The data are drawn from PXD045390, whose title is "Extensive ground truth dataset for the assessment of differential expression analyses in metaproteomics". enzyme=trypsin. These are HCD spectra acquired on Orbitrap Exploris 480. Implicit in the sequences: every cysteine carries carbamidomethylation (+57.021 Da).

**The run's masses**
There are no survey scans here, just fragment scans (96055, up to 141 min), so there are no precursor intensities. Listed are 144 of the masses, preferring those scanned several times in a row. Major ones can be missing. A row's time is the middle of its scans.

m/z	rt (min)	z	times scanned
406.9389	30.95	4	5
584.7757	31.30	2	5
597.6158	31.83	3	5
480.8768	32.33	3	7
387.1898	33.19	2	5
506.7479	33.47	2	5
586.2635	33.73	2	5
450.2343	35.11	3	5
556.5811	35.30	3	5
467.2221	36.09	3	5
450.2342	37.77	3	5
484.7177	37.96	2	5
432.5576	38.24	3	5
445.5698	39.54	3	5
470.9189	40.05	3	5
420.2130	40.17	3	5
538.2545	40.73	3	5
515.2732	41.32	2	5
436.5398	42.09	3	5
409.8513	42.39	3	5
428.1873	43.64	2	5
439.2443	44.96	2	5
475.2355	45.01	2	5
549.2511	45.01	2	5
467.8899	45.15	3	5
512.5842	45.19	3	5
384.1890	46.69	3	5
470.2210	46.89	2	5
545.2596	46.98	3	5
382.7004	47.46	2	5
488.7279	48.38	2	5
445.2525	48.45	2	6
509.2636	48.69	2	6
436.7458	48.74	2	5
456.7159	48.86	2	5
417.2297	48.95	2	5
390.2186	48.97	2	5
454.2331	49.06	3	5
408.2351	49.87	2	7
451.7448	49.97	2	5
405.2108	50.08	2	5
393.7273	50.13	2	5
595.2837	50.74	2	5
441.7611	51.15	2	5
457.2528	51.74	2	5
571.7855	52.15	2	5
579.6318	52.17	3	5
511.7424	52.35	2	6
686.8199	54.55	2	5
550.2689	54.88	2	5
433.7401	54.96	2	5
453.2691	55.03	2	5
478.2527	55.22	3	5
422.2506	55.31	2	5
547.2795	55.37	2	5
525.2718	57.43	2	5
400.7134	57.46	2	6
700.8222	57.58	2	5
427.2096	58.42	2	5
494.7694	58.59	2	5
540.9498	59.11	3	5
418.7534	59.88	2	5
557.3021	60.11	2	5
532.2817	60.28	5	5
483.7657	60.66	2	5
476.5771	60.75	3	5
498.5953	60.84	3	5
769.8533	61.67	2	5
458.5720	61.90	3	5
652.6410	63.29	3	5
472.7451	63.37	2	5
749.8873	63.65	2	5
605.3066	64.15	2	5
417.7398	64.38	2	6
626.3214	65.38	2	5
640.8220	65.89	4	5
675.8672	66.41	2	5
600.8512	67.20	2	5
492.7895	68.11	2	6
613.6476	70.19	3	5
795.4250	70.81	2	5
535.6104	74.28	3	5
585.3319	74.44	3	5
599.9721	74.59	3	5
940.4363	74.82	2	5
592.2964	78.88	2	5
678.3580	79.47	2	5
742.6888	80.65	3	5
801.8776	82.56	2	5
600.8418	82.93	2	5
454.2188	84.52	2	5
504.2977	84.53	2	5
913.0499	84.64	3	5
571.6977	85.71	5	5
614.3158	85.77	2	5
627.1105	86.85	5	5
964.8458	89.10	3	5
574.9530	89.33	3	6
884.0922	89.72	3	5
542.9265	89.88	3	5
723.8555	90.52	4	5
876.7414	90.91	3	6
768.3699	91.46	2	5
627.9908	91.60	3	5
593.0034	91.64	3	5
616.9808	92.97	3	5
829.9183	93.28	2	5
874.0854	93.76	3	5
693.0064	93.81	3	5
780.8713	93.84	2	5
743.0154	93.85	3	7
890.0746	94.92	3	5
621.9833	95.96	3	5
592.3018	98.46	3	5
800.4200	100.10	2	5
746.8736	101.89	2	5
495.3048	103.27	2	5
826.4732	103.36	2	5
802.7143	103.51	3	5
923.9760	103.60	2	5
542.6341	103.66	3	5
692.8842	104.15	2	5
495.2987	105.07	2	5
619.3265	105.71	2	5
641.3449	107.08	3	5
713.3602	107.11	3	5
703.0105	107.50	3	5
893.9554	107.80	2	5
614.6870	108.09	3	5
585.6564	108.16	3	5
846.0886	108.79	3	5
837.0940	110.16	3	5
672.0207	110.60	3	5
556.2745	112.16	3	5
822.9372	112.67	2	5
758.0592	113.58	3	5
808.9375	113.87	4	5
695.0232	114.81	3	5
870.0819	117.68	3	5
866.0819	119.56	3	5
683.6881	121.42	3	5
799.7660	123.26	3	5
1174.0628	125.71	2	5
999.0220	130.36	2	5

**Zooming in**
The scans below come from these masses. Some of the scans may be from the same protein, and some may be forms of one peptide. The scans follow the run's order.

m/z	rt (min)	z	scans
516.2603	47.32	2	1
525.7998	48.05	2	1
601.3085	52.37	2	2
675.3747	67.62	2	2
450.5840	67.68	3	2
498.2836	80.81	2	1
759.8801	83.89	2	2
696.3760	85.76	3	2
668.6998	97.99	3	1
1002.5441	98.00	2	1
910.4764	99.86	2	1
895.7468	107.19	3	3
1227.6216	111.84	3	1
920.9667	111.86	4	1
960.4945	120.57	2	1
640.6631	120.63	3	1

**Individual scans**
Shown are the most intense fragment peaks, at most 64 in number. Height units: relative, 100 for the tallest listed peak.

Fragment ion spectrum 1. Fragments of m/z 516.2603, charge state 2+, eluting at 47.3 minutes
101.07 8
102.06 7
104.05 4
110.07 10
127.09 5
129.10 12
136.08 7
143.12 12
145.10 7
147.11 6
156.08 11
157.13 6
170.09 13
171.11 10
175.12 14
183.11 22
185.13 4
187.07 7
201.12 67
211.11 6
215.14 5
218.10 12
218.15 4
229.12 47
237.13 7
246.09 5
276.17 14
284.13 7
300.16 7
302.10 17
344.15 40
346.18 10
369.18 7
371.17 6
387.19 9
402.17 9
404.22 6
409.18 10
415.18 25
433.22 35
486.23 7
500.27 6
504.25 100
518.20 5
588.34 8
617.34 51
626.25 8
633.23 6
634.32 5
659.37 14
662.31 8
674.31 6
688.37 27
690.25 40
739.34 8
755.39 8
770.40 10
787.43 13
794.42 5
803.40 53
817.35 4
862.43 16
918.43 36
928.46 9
Candidate: LDDALASGNR
Probability correct: 99%
Peak identities:
| m/z | ion |
|---|---|
| 157.13 | AL-CO internal |
| 175.12 | y1+ |
| 185.13 | AL internal |
| 187.07 | DA internal |
| 201.12 | a2+ |
| 211.11 | b2-H2O+ |
| 229.12 | b2+ |
| 300.16 | DAL internal |
| 302.10 | DDA internal |
| 344.15 | b3+ |
| 346.18 | y3+ |
| 387.19 | a4+ |
| 415.18 | b4+ |
| 433.22 | y4+ |
| 504.25 | y5+ |
| 617.34 | y6+ |
| 688.37 | y7+ |
| 803.40 | y8+ |
| 918.43 | y9+ |
Likely also present: NMQAALGEAK, charge 2, m/z 516.76; its peaks: y1+ 147.11, y2+ 218.15, b2+ 246.09, y4+ 404.22, y6+ 588.34, y7+ 659.37, y8+ 787.43

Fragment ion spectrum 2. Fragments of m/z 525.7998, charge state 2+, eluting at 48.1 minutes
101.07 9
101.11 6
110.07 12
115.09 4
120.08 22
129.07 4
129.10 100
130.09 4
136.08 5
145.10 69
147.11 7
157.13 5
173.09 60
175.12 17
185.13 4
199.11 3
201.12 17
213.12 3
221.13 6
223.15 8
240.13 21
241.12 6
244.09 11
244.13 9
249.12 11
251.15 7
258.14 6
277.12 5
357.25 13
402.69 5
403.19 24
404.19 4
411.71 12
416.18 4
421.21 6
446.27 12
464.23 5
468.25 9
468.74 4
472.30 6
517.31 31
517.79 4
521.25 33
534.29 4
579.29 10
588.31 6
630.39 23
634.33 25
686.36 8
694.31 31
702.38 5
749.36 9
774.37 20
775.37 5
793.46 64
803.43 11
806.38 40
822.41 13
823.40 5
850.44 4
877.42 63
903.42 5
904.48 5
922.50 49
Candidate: KEYLAAISR
Probability correct: 99%
Peak identities:
| m/z | ion |
|---|---|
| 101.11 | a1+ |
| 136.08 | Imm-Y |
| 175.12 | y1+ |
| 240.13 | b2-H2O+ |
| 241.12 | b2-NH3+ |
| 258.14 | b2+ |
| 421.21 | b3+ |
| 446.27 | y4+ |
| 517.31 | y5+ |
| 534.29 | b4+ |
| 588.31 | b5-NH3+ |
| 630.39 | y6+ |
| 793.46 | y7+ |
| 904.48 | y8-H2O+ |
| 922.50 | y8+ |
Likely also present: TAAGDLGGTMR, charge 2, m/z 525.26; its peaks: b2+ 173.09, b3+ 244.13, y4+ 464.23, y5+ 521.25, y6+ 634.33, y7+ 749.36, y8+ 806.38, y9+ 877.42

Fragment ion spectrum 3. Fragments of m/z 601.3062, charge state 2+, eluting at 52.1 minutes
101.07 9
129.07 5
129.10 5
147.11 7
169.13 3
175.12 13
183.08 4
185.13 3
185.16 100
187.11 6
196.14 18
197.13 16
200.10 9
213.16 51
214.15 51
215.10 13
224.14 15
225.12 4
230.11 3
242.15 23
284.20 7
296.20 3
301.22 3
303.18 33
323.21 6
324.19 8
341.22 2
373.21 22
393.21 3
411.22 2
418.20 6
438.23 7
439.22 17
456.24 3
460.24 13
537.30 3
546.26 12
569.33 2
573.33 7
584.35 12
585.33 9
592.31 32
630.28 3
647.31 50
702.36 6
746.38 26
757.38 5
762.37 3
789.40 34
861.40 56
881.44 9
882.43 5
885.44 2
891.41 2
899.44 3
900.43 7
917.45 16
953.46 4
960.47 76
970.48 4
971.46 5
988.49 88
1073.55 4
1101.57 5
Candidate: QIVDVTQDQR
Probability correct: 90%
Peak identities:
| m/z | ion |
|---|---|
| 101.07 | a1+ |
| 175.12 | y1+ |
| 187.11 | VD-CO internal |
| 214.15 | a2+ |
| 215.10 | VD internal |
| 224.14 | b2-H2O+ |
| 225.12 | b2-NH3+ |
| 230.11 | TQ internal |
| 242.15 | b2+ |
| 303.18 | y2+ |
| 323.21 | b3-H2O+ |
| 324.19 | b3-NH3+ |
| 341.22 | b3+ |
| 418.20 | y3+ |
| 438.23 | b4-H2O+ |
| 439.22 | b4-NH3+ |
| 456.24 | b4+ |
| 537.30 | b5-H2O+ |
| 546.26 | y4+ |
| 592.31 | parent-H2O++ |
| 630.28 | y5-NH3+ |
| 647.31 | y5+ |
| 746.38 | y6+ |
| 861.40 | y7+ |
| 881.44 | b8-H2O+ |
| 899.44 | b8+ |
| 960.47 | y8+ |
| 1073.55 | y9+ |
Likely also present: VIAQSELSPEK, charge 2, m/z 600.83; its peaks: y1+ 147.11, b2+ 213.16, b3+ 284.20, y3+ 373.21, y4+ 460.24, y5+ 573.33, y6+ 702.36, y7+ 789.40, y8+ 917.45, y9+ 988.49, y10+ 1101.57

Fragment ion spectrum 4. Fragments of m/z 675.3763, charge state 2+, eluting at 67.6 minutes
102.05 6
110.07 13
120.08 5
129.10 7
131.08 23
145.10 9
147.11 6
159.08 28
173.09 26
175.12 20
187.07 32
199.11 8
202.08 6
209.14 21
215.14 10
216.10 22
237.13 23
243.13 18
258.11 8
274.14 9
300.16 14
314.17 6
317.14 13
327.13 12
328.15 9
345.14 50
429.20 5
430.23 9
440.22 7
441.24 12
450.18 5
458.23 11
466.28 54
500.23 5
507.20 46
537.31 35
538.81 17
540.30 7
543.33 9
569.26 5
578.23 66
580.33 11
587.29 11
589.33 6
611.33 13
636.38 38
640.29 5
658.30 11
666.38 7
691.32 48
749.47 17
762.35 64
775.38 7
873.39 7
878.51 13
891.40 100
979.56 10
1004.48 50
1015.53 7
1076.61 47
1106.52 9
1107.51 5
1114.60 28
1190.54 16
Candidate: TATPTEIVAPPPR
Probability correct: 99%
Peak identities:
| m/z | ion |
|---|---|
| 102.05 | Imm-E |
| 145.10 | a2+ |
| 173.09 | b2+ |
| 175.12 | y1+ |
| 274.14 | b3+ |
| 300.16 | TPT internal |
| 328.15 | PTE internal |
| 441.24 | PTEI internal |
| 466.28 | y4+ |
| 537.31 | y5+ |
| 538.81 | y10++ |
| 540.30 | PTEIV internal |
| 580.33 | y11-H2O++ |
| 589.33 | y11++ |
| 636.38 | y6+ |
| 749.47 | y7+ |
| 878.51 | y8+ |
| 979.56 | y9+ |
| 1076.61 | y10+ |
Likely also present: SAGEIEALAGCDR, charge 2, m/z 674.81; its peaks: b2+ 159.08, b3+ 216.10, b4+ 345.14, y3+ 450.18, b5+ 458.23, y4+ 507.20, y5+ 578.23, b7+ 658.30, y6+ 691.32, y7+ 762.35, y8+ 891.40, y9+ 1004.48, y11+ 1190.54

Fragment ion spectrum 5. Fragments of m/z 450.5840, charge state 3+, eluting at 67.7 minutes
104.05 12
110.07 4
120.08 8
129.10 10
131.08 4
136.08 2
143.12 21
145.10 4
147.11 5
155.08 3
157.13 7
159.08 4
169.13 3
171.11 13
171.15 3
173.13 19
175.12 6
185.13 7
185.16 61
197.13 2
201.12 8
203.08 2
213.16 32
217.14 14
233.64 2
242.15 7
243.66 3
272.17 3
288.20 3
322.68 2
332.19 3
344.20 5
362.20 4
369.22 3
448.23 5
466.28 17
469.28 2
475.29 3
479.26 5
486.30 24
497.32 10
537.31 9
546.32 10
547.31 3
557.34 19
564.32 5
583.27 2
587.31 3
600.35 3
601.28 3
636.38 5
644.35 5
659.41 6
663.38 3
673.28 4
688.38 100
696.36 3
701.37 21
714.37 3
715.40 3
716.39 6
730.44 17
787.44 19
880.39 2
The same neutral mass as scan 4, at another charge and at about the same time. Shared peaks include scan 4's y1+, y4+, y5+ and y6+.
Candidate: TATPTEIVAPPPR
Probability correct: 90%
Peak identities:
| m/z | ion |
|---|---|
| 145.10 | a2+ |
| 155.08 | b2-H2O+ |
| 175.12 | y1+ |
| 233.64 | y4++ |
| 272.17 | y2+ |
| 369.22 | y3+ |
| 466.28 | y4+ |
| 537.31 | y5+ |
| 583.27 | b6-H2O+ |
| 601.28 | b6+ |
| 636.38 | y6+ |
| 696.36 | b7-H2O+ |
| 714.37 | b7+ |
Likely also present: GIALALTNK, charge 2, m/z 450.78; its peaks: y1+ 147.11, b2+ 171.11, b3+ 242.15, y3+ 362.20, y4+ 475.29, y5+ 546.32, y6+ 659.41, y7+ 730.44

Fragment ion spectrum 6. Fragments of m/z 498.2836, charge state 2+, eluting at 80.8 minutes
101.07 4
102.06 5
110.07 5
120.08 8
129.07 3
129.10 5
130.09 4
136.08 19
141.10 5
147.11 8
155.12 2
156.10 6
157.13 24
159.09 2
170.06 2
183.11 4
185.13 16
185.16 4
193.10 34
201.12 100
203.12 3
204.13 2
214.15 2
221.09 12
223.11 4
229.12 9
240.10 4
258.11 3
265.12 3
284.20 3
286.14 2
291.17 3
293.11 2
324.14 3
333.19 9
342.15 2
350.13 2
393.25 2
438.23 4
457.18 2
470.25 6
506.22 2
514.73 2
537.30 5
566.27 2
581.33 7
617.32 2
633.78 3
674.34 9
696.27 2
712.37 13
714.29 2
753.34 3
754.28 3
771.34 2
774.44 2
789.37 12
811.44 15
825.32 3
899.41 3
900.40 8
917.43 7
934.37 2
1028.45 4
Candidate: ALVMSTFVK
Probability correct: 99%
Peak identities:
| m/z | ion |
|---|---|
| 120.08 | Imm-F |
| 129.10 | y1-H2O+ |
| 130.09 | y1-NH3+ |
| 147.11 | y1+ |
| 157.13 | a2+ |
| 185.13 | b2+ |
| 284.20 | b3+ |
| 291.17 | y5++ |
| 393.25 | y3+ |
| 581.33 | y5+ |
| 712.37 | y6+ |
| 811.44 | y7+ |

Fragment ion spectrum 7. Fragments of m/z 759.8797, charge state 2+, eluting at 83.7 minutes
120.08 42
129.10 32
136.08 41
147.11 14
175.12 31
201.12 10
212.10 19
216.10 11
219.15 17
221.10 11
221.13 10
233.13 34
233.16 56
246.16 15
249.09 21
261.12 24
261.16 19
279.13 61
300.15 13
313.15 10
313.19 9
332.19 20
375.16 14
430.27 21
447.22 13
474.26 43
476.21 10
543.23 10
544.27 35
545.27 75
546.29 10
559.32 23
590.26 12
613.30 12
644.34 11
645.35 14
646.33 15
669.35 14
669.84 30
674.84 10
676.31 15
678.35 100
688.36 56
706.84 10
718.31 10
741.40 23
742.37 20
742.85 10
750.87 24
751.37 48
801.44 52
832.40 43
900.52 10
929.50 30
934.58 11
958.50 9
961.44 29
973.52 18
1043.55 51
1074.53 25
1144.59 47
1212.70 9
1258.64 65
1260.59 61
Candidate: YPNTNQIEEALAR
Probability correct: 99%
Peak identities:
| m/z | ion |
|---|---|
| 136.08 | Imm-Y |
| 175.12 | y1+ |
| 212.10 | PN internal |
| 216.10 | NT internal |
| 233.13 | a2+ |
| 246.16 | y2+ |
| 261.12 | b2+ |
| 313.15 | PNT internal |
| 375.16 | b3+ |
| 430.27 | y4+ |
| 476.21 | b4+ |
| 559.32 | y5+ |
| 590.26 | b5+ |
| 669.35 | y12-H2O++ |
| 669.84 | y12-NH3++ |
| 678.35 | y12++ |
| 688.36 | y6+ |
| 718.31 | b6+ |
| 750.87 | parent-H2O++ |
| 751.37 | parent-NH3++ |
| 801.44 | y7+ |
| 929.50 | y8+ |
| 1043.55 | y9+ |
| 1144.59 | y10+ |
| 1258.64 | y11+ |
Likely also present: FIGELEGVSDPETK, charge 2, m/z 760.88; its peaks: y1+ 147.11, b2+ 261.16, b4+ 447.22, y4+ 474.26, y6+ 676.31, y8+ 832.40, y9+ 961.44, y10+ 1074.53, y12+ 1260.59

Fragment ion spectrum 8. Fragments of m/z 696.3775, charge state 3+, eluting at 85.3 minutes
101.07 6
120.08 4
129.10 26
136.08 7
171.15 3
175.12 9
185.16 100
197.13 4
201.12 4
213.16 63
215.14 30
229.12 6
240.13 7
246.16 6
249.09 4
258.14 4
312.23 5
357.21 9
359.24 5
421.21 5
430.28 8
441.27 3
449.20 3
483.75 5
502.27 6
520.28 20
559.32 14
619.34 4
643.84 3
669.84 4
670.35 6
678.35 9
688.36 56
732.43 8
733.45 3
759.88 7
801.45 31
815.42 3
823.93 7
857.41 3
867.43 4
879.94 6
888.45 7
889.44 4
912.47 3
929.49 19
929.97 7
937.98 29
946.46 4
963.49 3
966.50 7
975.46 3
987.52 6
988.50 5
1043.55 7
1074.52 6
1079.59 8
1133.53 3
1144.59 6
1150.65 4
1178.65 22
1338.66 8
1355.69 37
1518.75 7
Compared with scan 7, this peptide measures about 568.37 Da heavier. The peaks in common include that scan's y2+, y4+, y5+, y6+, y7+, y9+, y10+ and y12++.
Candidate: IVVEKYPNTNQIEEALAR
Probability correct: 99%
Peak identities:
| m/z | ion |
|---|---|
| 101.07 | Imm-Q |
| 136.08 | Imm-Y |
| 175.12 | y1+ |
| 185.16 | a2+ |
| 201.12 | VE-CO internal |
| 213.16 | b2+ |
| 229.12 | VE internal |
| 240.13 | EK-H2O internal |
| 246.16 | y2+ |
| 258.14 | EK internal |
| 312.23 | b3+ |
| 357.21 | VEK internal |
| 359.24 | y3+ |
| 421.21 | EKY internal |
| 430.28 | y4+ |
| 441.27 | b4+ |
| 520.28 | VEKY internal |
| 559.32 | y5+ |
| 643.84 | b11++ |
| 670.35 | y6-H2O+ |
| 678.35 | y12++ |
| 688.36 | y6+ |
| 732.43 | b6+ |
| 759.88 | y13++ |
| 801.45 | y7+ |
| 815.42 | y14-NH3++ |
| 823.93 | y14++ |
| 879.94 | y15-NH3++ |
| 888.45 | y15++ |
| 912.47 | y8-NH3+ |
| 937.98 | y16++ |
| 987.52 | y17++ |
| 1043.55 | y9+ |
| 1144.59 | y10+ |
| 1338.66 | y12-NH3+ |
| 1355.69 | y12+ |
| 1518.75 | y13+ |

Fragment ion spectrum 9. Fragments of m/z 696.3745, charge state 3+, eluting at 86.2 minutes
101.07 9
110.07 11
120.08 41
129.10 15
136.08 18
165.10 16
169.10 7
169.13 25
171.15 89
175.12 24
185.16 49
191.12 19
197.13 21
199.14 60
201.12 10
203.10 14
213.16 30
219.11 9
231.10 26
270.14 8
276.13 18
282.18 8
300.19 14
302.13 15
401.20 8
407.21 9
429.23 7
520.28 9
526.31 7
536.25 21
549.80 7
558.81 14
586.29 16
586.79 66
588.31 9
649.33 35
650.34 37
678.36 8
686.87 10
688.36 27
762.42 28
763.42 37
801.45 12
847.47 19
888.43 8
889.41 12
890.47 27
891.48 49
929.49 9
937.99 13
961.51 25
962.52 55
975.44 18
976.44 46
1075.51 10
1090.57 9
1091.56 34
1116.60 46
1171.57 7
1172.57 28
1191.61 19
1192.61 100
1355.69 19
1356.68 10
Same precursor as scan 8. Shared peaks include that scan's b2+, y1+, y6+, y7+, y12+ and y16++.
Candidate: IVVEKYPNTNQIEEALAR
Probability correct: 90%
Peak identities:
| m/z | ion |
|---|---|
| 101.07 | Imm-Q |
| 136.08 | Imm-Y |
| 175.12 | y1+ |
| 185.16 | a2+ |
| 213.16 | b2+ |
| 688.36 | y6+ |
| 801.45 | y7+ |
| 929.49 | y8+ |
| 937.99 | y16++ |
| 1355.69 | y12+ |
Likely also present: VVTEAQIIETMR, charge 2, m/z 695.37; its peaks: b2+ 199.14, b3+ 300.19, y3+ 407.21, b4+ 429.23, y4+ 536.25, y5+ 649.33, y6+ 762.42, y7+ 890.47, y8+ 961.51, y10+ 1191.61

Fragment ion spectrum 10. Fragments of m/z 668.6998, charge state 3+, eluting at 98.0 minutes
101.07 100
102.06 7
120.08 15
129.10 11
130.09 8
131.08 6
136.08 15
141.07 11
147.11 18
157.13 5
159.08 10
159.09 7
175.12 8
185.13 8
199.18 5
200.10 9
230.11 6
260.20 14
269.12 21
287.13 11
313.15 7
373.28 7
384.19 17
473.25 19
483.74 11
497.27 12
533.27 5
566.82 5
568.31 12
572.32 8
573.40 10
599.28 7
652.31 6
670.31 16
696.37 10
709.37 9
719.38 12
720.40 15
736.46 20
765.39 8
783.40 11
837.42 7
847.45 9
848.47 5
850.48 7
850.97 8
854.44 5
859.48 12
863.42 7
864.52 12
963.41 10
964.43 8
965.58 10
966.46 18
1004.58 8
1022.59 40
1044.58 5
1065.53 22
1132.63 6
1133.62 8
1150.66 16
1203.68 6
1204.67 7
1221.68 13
Candidate: ASQPGSAALAQGTQYSLLLK
Probability correct: 99%
Peak identities:
| m/z | ion |
|---|---|
| 101.07 | Imm-Q |
| 129.10 | y1-H2O+ |
| 130.09 | y1-NH3+ |
| 131.08 | a2+ |
| 136.08 | Imm-Y |
| 141.07 | b2-H2O+ |
| 147.11 | y1+ |
| 157.13 | AL-CO internal |
| 159.08 | b2+ |
| 185.13 | AL internal |
| 200.10 | AQ internal |
| 230.11 | TQ internal |
| 260.20 | y2+ |
| 269.12 | b3-H2O+ |
| 287.13 | b3+ |
| 313.15 | SQP internal |
| 373.28 | y3+ |
| 384.19 | b4+ |
| 497.27 | PGSAAL internal |
| 566.82 | y10-H2O++ |
| 573.40 | y5+ |
| 599.28 | b7+ |
| 652.31 | b8-H2O+ |
| 670.31 | b8+ |
| 736.46 | y6+ |
| 765.39 | b9-H2O+ |
| 783.40 | b9+ |
| 837.42 | b10-NH3+ |
| 850.48 | y17-H2O++ |
| 850.97 | y17-NH3++ |
| 854.44 | b10+ |
| 859.48 | y17++ |
| 864.52 | y7+ |
| 1004.58 | y9-H2O+ |
| 1022.59 | y9+ |
| 1132.63 | y10-H2O+ |
| 1133.62 | y10-NH3+ |
| 1150.66 | y10+ |
| 1203.68 | y11-H2O+ |
| 1204.67 | y11-NH3+ |
| 1221.68 | y11+ |
Likely also present: ILHEAGVPVGALQFVPGSGR, charge 3, m/z 668.70; its peaks: y1+ 175.12, y5+ 473.25, y6+ 572.32, y7+ 719.38, b7+ 720.40, b11+ 1044.58

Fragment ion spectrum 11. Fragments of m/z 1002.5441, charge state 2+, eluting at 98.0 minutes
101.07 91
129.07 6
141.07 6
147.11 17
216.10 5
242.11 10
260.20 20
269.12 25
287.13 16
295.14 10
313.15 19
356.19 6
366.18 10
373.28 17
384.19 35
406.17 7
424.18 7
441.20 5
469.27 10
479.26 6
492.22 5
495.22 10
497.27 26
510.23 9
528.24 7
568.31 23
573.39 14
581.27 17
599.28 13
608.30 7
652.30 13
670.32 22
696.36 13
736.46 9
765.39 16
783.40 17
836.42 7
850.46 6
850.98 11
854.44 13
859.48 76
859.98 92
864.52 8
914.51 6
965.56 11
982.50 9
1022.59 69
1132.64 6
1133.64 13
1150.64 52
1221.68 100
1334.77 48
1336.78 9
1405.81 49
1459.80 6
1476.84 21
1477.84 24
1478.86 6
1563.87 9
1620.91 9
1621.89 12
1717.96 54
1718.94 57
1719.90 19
Same neutral mass as scan 10, in a different charge state and at about the same time. Recurring here: that scan's y3+, y5+, y6+, y7+, y9+, y10+, y11+ and y17++.
Candidate: ASQPGSAALAQGTQYSLLLK
Probability correct: 99%
Peak identities:
| m/z | ion |
|---|---|
| 101.07 | Imm-Q |
| 141.07 | b2-H2O+ |
| 147.11 | y1+ |
| 216.10 | SQ internal |
| 242.11 | PGS internal |
| 260.20 | y2+ |
| 269.12 | b3-H2O+ |
| 287.13 | b3+ |
| 295.14 | SQP-H2O internal |
| 313.15 | SQP internal |
| 356.19 | a4+ |
| 366.18 | b4-H2O+ |
| 373.28 | y3+ |
| 384.19 | b4+ |
| 424.18 | b5-NH3+ |
| 441.20 | b5+ |
| 497.27 | PGSAAL internal |
| 510.23 | b6-H2O+ |
| 528.24 | b6+ |
| 573.39 | y5+ |
| 581.27 | b7-H2O+ |
| 599.28 | b7+ |
| 652.30 | b8-H2O+ |
| 670.32 | b8+ |
| 736.46 | y6+ |
| 765.39 | b9-H2O+ |
| 783.40 | b9+ |
| 836.42 | b10-H2O+ |
| 850.46 | y17-H2O++ |
| 850.98 | y17-NH3++ |
| 854.44 | b10+ |
| 859.48 | y17++ |
| 859.98 | y17++ isotope |
| 864.52 | y7+ |
| 914.51 | y18-H2O++ |
| 965.56 | y8+ |
| 982.50 | b11+ |
| 1022.59 | y9+ |
| 1132.64 | y10-H2O+ |
| 1133.64 | y10-NH3+ |
| 1150.64 | y10+ |
| 1221.68 | y11+ |
| 1334.77 | y12+ |
| 1405.81 | y13+ |
| 1459.80 | y14-NH3+ |
| 1476.84 | y14+ |
| 1477.84 | y14+ isotope |
| 1563.87 | y15+ |
| 1620.91 | y16+ |
| 1717.96 | y17+ |

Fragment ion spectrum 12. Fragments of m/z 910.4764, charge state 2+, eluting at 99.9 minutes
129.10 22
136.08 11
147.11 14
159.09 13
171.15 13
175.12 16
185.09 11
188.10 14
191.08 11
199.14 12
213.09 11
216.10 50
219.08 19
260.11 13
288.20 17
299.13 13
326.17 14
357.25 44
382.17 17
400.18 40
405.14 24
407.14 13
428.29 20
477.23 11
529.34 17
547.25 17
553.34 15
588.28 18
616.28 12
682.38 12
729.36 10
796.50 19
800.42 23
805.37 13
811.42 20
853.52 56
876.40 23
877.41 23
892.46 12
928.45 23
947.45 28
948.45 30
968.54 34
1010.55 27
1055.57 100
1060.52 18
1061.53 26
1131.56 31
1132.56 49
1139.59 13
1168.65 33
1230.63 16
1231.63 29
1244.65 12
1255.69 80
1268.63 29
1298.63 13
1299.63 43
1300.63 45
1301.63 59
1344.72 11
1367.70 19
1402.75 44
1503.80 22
Candidate: NTTTFSLSDGPGLTAPIK
Probability correct: 99%
Peak identities:
| m/z | ion |
|---|---|
| 129.10 | y1-H2O+ |
| 147.11 | y1+ |
| 188.10 | a2+ |
| 216.10 | b2+ |
| 299.13 | b3-H2O+ |
| 357.25 | y3+ |
| 400.18 | b4-H2O+ |
| 428.29 | y4+ |
| 529.34 | y5+ |
| 547.25 | b5-H2O+ |
| 796.50 | y8+ |
| 853.52 | y9+ |
| 968.54 | y10+ |
| 1055.57 | y11+ |
| 1168.65 | y12+ |
| 1255.69 | y13+ |
| 1402.75 | y14+ |
| 1503.80 | y15+ |
Likely also present: VCSQLVALAAASDEDIR, charge 2, m/z 909.46; its peaks: y1+ 175.12, b2+ 260.11, y2+ 288.20, b5+ 588.28, y7+ 805.37, y8+ 876.40, y9+ 947.45, y10+ 1060.52, y11+ 1131.56, y12+ 1230.63

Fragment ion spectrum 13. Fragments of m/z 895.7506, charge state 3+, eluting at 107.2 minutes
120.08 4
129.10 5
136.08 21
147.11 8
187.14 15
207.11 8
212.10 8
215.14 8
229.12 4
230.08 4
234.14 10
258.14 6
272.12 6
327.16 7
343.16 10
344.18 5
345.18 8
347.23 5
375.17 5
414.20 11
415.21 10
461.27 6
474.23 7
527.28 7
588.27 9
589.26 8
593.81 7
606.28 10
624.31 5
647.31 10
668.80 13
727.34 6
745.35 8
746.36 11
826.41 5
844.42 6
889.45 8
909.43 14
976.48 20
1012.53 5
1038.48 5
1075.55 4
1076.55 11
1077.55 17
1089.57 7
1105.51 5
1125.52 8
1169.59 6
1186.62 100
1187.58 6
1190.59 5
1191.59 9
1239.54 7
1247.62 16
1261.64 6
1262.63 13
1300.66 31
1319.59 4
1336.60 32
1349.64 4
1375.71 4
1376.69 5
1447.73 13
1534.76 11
Candidate: TIEAMQAVIDNYPNSEYVDDAQAK
Probability correct: 99%
Peak identities:
| m/z | ion |
|---|---|
| 129.10 | y1-H2O+ |
| 136.08 | Imm-Y |
| 147.11 | y1+ |
| 187.14 | a2+ |
| 215.14 | b2+ |
| 343.16 | IDN internal |
| 344.18 | b3+ |
| 375.17 | NYP internal |
| 415.21 | b4+ |
| 668.80 | y12++ |
| 727.34 | b7-H2O+ |
| 745.35 | b7+ |
| 746.36 | y7+ |
| 826.41 | b8-H2O+ |
| 844.42 | b8+ |
| 909.43 | y8+ |
| 1038.48 | y9+ |
| 1125.52 | y10+ |
| 1239.54 | y11+ |
| 1319.59 | y12-NH3+ |
| 1336.60 | y12+ |
| 1349.64 | b12+ |
Likely also present: TGVSFNPLSNQWNLSK, charge 2, m/z 896.46; its peaks: y2+ 234.14, b3+ 258.14, b4+ 345.18, y3+ 347.23, y4+ 461.27, b6+ 606.28, y7+ 889.45, y8+ 976.48, y9+ 1089.57, y10+ 1186.62, y11+ 1300.66, y12+ 1447.73, y13+ 1534.76

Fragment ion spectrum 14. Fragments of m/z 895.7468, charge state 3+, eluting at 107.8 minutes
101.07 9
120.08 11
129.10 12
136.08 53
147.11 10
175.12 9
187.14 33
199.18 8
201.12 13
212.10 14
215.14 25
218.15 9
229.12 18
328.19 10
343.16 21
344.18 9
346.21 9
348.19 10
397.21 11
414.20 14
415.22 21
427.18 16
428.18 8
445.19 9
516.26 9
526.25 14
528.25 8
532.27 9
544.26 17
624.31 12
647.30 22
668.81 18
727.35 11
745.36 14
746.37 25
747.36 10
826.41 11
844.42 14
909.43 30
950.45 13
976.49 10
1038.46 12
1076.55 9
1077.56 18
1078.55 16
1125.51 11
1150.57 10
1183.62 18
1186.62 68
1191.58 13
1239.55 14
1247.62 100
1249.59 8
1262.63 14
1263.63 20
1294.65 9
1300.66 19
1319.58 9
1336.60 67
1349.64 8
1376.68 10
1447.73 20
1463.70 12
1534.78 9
The same precursor as scan 13. Shared peaks include that scan's y1+, y7+, y8+, y9+, y10+, y11+, y12+ and y12++.
Candidate: TIEAMQAVIDNYPNSEYVDDAQAK
Probability correct: 99%
Peak identities:
| m/z | ion |
|---|---|
| 101.07 | Imm-Q |
| 129.10 | y1-H2O+ |
| 136.08 | Imm-Y |
| 147.11 | y1+ |
| 187.14 | a2+ |
| 201.12 | y2-NH3+ |
| 212.10 | PN internal |
| 215.14 | b2+ |
| 218.15 | y2+ |
| 229.12 | ID internal |
| 328.19 | VID internal |
| 343.16 | IDN internal |
| 344.18 | b3+ |
| 346.21 | y3+ |
| 397.21 | b4-H2O+ |
| 415.22 | b4+ |
| 428.18 | PNSE internal |
| 528.25 | b5-H2O+ |
| 532.27 | y5+ |
| 647.30 | y6+ |
| 668.81 | y12++ |
| 727.35 | b7-H2O+ |
| 745.36 | b7+ |
| 746.37 | y7+ |
| 826.41 | b8-H2O+ |
| 844.42 | b8+ |
| 909.43 | y8+ |
| 1038.46 | y9+ |
| 1125.51 | y10+ |
| 1239.55 | y11+ |
| 1319.58 | y12-NH3+ |
| 1336.60 | y12+ |
| 1349.64 | b12+ |

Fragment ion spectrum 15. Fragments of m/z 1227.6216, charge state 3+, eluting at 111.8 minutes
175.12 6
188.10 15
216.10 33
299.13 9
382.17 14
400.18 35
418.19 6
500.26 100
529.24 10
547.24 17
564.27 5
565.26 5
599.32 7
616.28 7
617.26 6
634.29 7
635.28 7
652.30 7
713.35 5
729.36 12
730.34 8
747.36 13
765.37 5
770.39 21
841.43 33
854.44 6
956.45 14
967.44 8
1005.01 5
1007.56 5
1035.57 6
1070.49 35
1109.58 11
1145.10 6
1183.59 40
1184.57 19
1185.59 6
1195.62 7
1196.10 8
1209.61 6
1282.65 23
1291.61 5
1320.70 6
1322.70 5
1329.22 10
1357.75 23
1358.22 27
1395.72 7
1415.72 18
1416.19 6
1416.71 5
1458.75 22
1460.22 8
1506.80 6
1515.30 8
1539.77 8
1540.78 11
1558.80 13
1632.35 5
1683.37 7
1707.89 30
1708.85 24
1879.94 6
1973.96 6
Candidate: NTTTFSLSDGPGLTAPIKGDPAGSLVINDAGNVPNNR
Probability correct: 99%
Peak identities:
| m/z | ion |
|---|---|
| 175.12 | y1+ |
| 188.10 | a2+ |
| 216.10 | b2+ |
| 299.13 | b3-H2O+ |
| 400.18 | b4-H2O+ |
| 418.19 | b4+ |
| 500.26 | y4+ |
| 547.24 | b5-H2O+ |
| 565.26 | b5+ |
| 599.32 | y5+ |
| 634.29 | b6-H2O+ |
| 635.28 | b6-NH3+ |
| 652.30 | b6+ |
| 747.36 | b7-H2O+ |
| 765.37 | b7+ |
| 770.39 | y7+ |
| 841.43 | y8+ |
| 854.44 | y17++ |
| 956.45 | y9+ |
| 967.44 | b9+ |
| 1070.49 | y10+ |
| 1109.58 | y22++ |
| 1145.10 | y23++ |
| 1183.59 | y11+ |
| 1195.62 | y24++ |
| 1282.65 | y12+ |
| 1291.61 | b13+ |
| 1320.70 | y27-NH3++ |
| 1329.22 | y27++ |
| 1395.72 | y13+ |
| 1458.75 | y30++ |
| 1506.80 | y31-NH3++ |
| 1515.30 | y31++ |
| 1539.77 | y15+ |
| 1540.78 | y15+ isotope |
| 1558.80 | y32++ |
| 1632.35 | y33++ |
| 1707.89 | y17+ |
| 1879.94 | y19+ |
| 1973.96 | b20+ |

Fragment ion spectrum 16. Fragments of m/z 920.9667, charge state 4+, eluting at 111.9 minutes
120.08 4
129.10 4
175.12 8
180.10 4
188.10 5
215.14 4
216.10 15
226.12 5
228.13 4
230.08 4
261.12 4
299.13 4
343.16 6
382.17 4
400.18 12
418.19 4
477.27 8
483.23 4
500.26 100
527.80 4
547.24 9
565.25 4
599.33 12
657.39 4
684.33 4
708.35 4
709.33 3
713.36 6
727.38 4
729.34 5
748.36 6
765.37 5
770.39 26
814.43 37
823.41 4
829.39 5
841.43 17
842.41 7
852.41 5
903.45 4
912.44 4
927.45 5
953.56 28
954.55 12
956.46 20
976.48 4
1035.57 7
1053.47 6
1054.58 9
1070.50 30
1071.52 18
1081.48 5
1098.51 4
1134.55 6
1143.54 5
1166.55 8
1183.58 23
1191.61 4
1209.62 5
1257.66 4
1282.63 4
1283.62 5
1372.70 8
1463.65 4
The same neutral mass as scan 15, in a different charge state and at about the same time. Recurring here: scan 15's y4+, y5+, y7+, y8+, y9+, y10+, y11+ and y12+.
Candidate: NTTTFSLSDGPGLTAPIKGDPAGSLVINDAGNVPNNR
Probability correct: 90%
Peak identities:
| m/z | ion |
|---|---|
| 120.08 | Imm-F |
| 175.12 | y1+ |
| 188.10 | a2+ |
| 215.14 | LT internal |
| 216.10 | b2+ |
| 226.12 | PAG internal |
| 228.13 | IN internal |
| 230.08 | ND internal |
| 299.13 | b3-H2O+ |
| 343.16 | IND internal |
| 400.18 | b4-H2O+ |
| 418.19 | b4+ |
| 483.23 | y4-NH3+ |
| 500.26 | y4+ |
| 547.24 | b5-H2O+ |
| 565.25 | b5+ |
| 599.33 | y5+ |
| 713.36 | y6+ |
| 748.36 | b7-NH3+ |
| 765.37 | b7+ |
| 770.39 | y7+ |
| 841.43 | y8+ |
| 852.41 | b8+ |
| 903.45 | y18-NH3++ |
| 956.46 | y9+ |
| 1053.47 | y10-NH3+ |
| 1070.50 | y10+ |
| 1071.52 | b22++ |
| 1134.55 | b24-H2O++ |
| 1166.55 | y11-NH3+ |
| 1183.58 | y11+ |
| 1191.61 | b25-NH3++ |
| 1282.63 | y12+ |

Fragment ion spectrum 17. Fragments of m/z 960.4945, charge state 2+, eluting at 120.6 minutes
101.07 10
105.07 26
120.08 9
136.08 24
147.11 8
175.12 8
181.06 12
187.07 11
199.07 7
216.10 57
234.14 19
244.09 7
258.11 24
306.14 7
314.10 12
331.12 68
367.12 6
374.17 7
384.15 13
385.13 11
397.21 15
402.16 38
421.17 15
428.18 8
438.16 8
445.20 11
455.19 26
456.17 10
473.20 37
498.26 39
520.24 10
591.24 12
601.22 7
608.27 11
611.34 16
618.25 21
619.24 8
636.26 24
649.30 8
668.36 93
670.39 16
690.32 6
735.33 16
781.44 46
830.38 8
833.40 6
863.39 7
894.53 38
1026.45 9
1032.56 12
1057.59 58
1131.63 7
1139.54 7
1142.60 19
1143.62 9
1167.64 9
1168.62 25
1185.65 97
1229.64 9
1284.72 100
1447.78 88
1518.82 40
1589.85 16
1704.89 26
Candidate: SQDAAYVQYLIGLTYSK
Probability correct: 99%
Peak identities:
| m/z | ion |
|---|---|
| 101.07 | Imm-Q |
| 136.08 | Imm-Y |
| 147.11 | y1+ |
| 187.07 | DA internal |
| 199.07 | b2-NH3+ |
| 216.10 | b2+ |
| 234.14 | y2+ |
| 244.09 | QD internal |
| 258.11 | DAA internal |
| 306.14 | AAY internal |
| 314.10 | b3-NH3+ |
| 331.12 | b3+ |
| 374.17 | a4+ |
| 384.15 | b4-H2O+ |
| 385.13 | b4-NH3+ |
| 397.21 | y3+ |
| 402.16 | b4+ |
| 421.17 | DAAY internal |
| 445.20 | a5+ |
| 455.19 | b5-H2O+ |
| 456.17 | b5-NH3+ |
| 473.20 | b5+ |
| 498.26 | y4+ |
| 608.27 | a6+ |
| 611.34 | y5+ |
| 618.25 | b6-H2O+ |
| 636.26 | b6+ |
| 668.36 | y6+ |
| 735.33 | b7+ |
| 781.44 | y7+ |
| 863.39 | b8+ |
| 894.53 | y8+ |
| 1026.45 | b9+ |
| 1057.59 | y9+ |
| 1139.54 | b10+ |
| 1167.64 | y10-H2O+ |
| 1168.62 | y10-NH3+ |
| 1185.65 | y10+ |
| 1284.72 | y11+ |
| 1447.78 | y12+ |
| 1518.82 | y13+ |
| 1589.85 | y14+ |
| 1704.89 | y15+ |

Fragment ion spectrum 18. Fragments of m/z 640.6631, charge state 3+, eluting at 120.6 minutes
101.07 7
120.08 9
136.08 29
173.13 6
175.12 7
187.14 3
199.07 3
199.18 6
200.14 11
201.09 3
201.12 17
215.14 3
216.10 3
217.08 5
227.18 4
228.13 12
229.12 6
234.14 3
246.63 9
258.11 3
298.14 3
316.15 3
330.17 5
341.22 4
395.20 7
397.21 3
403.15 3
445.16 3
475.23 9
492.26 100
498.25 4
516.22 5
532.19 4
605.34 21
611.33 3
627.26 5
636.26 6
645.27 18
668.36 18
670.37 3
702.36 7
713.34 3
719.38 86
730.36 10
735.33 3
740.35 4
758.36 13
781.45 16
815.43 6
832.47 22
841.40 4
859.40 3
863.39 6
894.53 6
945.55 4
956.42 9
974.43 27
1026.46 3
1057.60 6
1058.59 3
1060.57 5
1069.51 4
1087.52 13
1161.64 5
The same neutral mass as scan 17, in a different charge state and at about the same time. Recurring here: scan 17's b9+, y2+, y3+, y5+, y6+, y7+, y8+ and y9+.
Candidate: SQDAAYVQYLIGLTYSK
Probability correct: 99%
Peak identities:
| m/z | ion |
|---|---|
| 101.07 | Imm-Q |
| 136.08 | Imm-Y |
| 199.07 | b2-NH3+ |
| 216.10 | b2+ |
| 234.14 | y2+ |
| 397.21 | y3+ |
| 611.33 | y5+ |
| 636.26 | b6+ |
| 668.36 | y6+ |
| 735.33 | b7+ |
| 781.45 | y7+ |
| 863.39 | b8+ |
| 894.53 | y8+ |
| 1026.46 | b9+ |
| 1057.60 | y9+ |
Likely also present: LSDAEEITDLINLPGYR, charge 3, m/z 640.33; its peaks: y1+ 175.12, b2+ 201.12, b3+ 316.15, y3+ 395.20, y4+ 492.26, y5+ 605.34, b6+ 645.27, y6+ 719.38, b7+ 758.36, y7+ 832.47, b8+ 859.40, y8+ 945.55, b9+ 974.43, b10+ 1087.52

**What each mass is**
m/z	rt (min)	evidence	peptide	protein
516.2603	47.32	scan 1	LDDALASGNR	comL
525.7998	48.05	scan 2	KEYLAAISR	comL
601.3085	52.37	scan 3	QIVDVTQDQR	comL
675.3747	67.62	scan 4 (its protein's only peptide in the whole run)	TATPTEIVAPPPR	Component of ABC transporter (Q1MLZ4) (rests on one peptide)
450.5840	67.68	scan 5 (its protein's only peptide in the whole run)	TATPTEIVAPPPR	Component of ABC transporter (Q1MLZ4) (rests on one peptide)
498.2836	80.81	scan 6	ALVMSTFVK	comL
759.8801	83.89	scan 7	YPNTNQIEEALAR	comL
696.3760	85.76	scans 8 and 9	IVVEKYPNTNQIEEALAR	comL
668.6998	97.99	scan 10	ASQPGSAALAQGTQYSLLLK	rhiA
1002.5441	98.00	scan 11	ASQPGSAALAQGTQYSLLLK	rhiA
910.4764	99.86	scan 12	NTTTFSLSDGPGLTAPIK	rhiA
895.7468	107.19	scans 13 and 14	TIEAMQAVIDNYPNSEYVDDAQAK	comL
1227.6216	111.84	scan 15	NTTTFSLSDGPGLTAPIKGDPAGSLVINDAGNVPNNR	rhiA
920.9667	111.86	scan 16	NTTTFSLSDGPGLTAPIKGDPAGSLVINDAGNVPNNR	rhiA
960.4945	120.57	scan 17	SQDAAYVQYLIGLTYSK	comL
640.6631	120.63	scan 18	SQDAAYVQYLIGLTYSK	comL

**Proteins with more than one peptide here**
- Scans 1, 2, 3, 6, 7, 8, 9, 13, 14, 17 and 18: 8 peptides of Outer membrane protein assembly factor BamD (comL, Q1ME44, Rhizobium johnstonii). These scans cover residues 89-97, 103-112, 120-146, 151-174, 197-205 and 208-225 of its 289 residues.
- Scans 10, 11, 12, 15 and 16: 3 peptides of Protein RhiA (rhiA, Q03313, Rhizobium leguminosarum). These scans cover residues 18-37 and 115-151 of its 231 residues.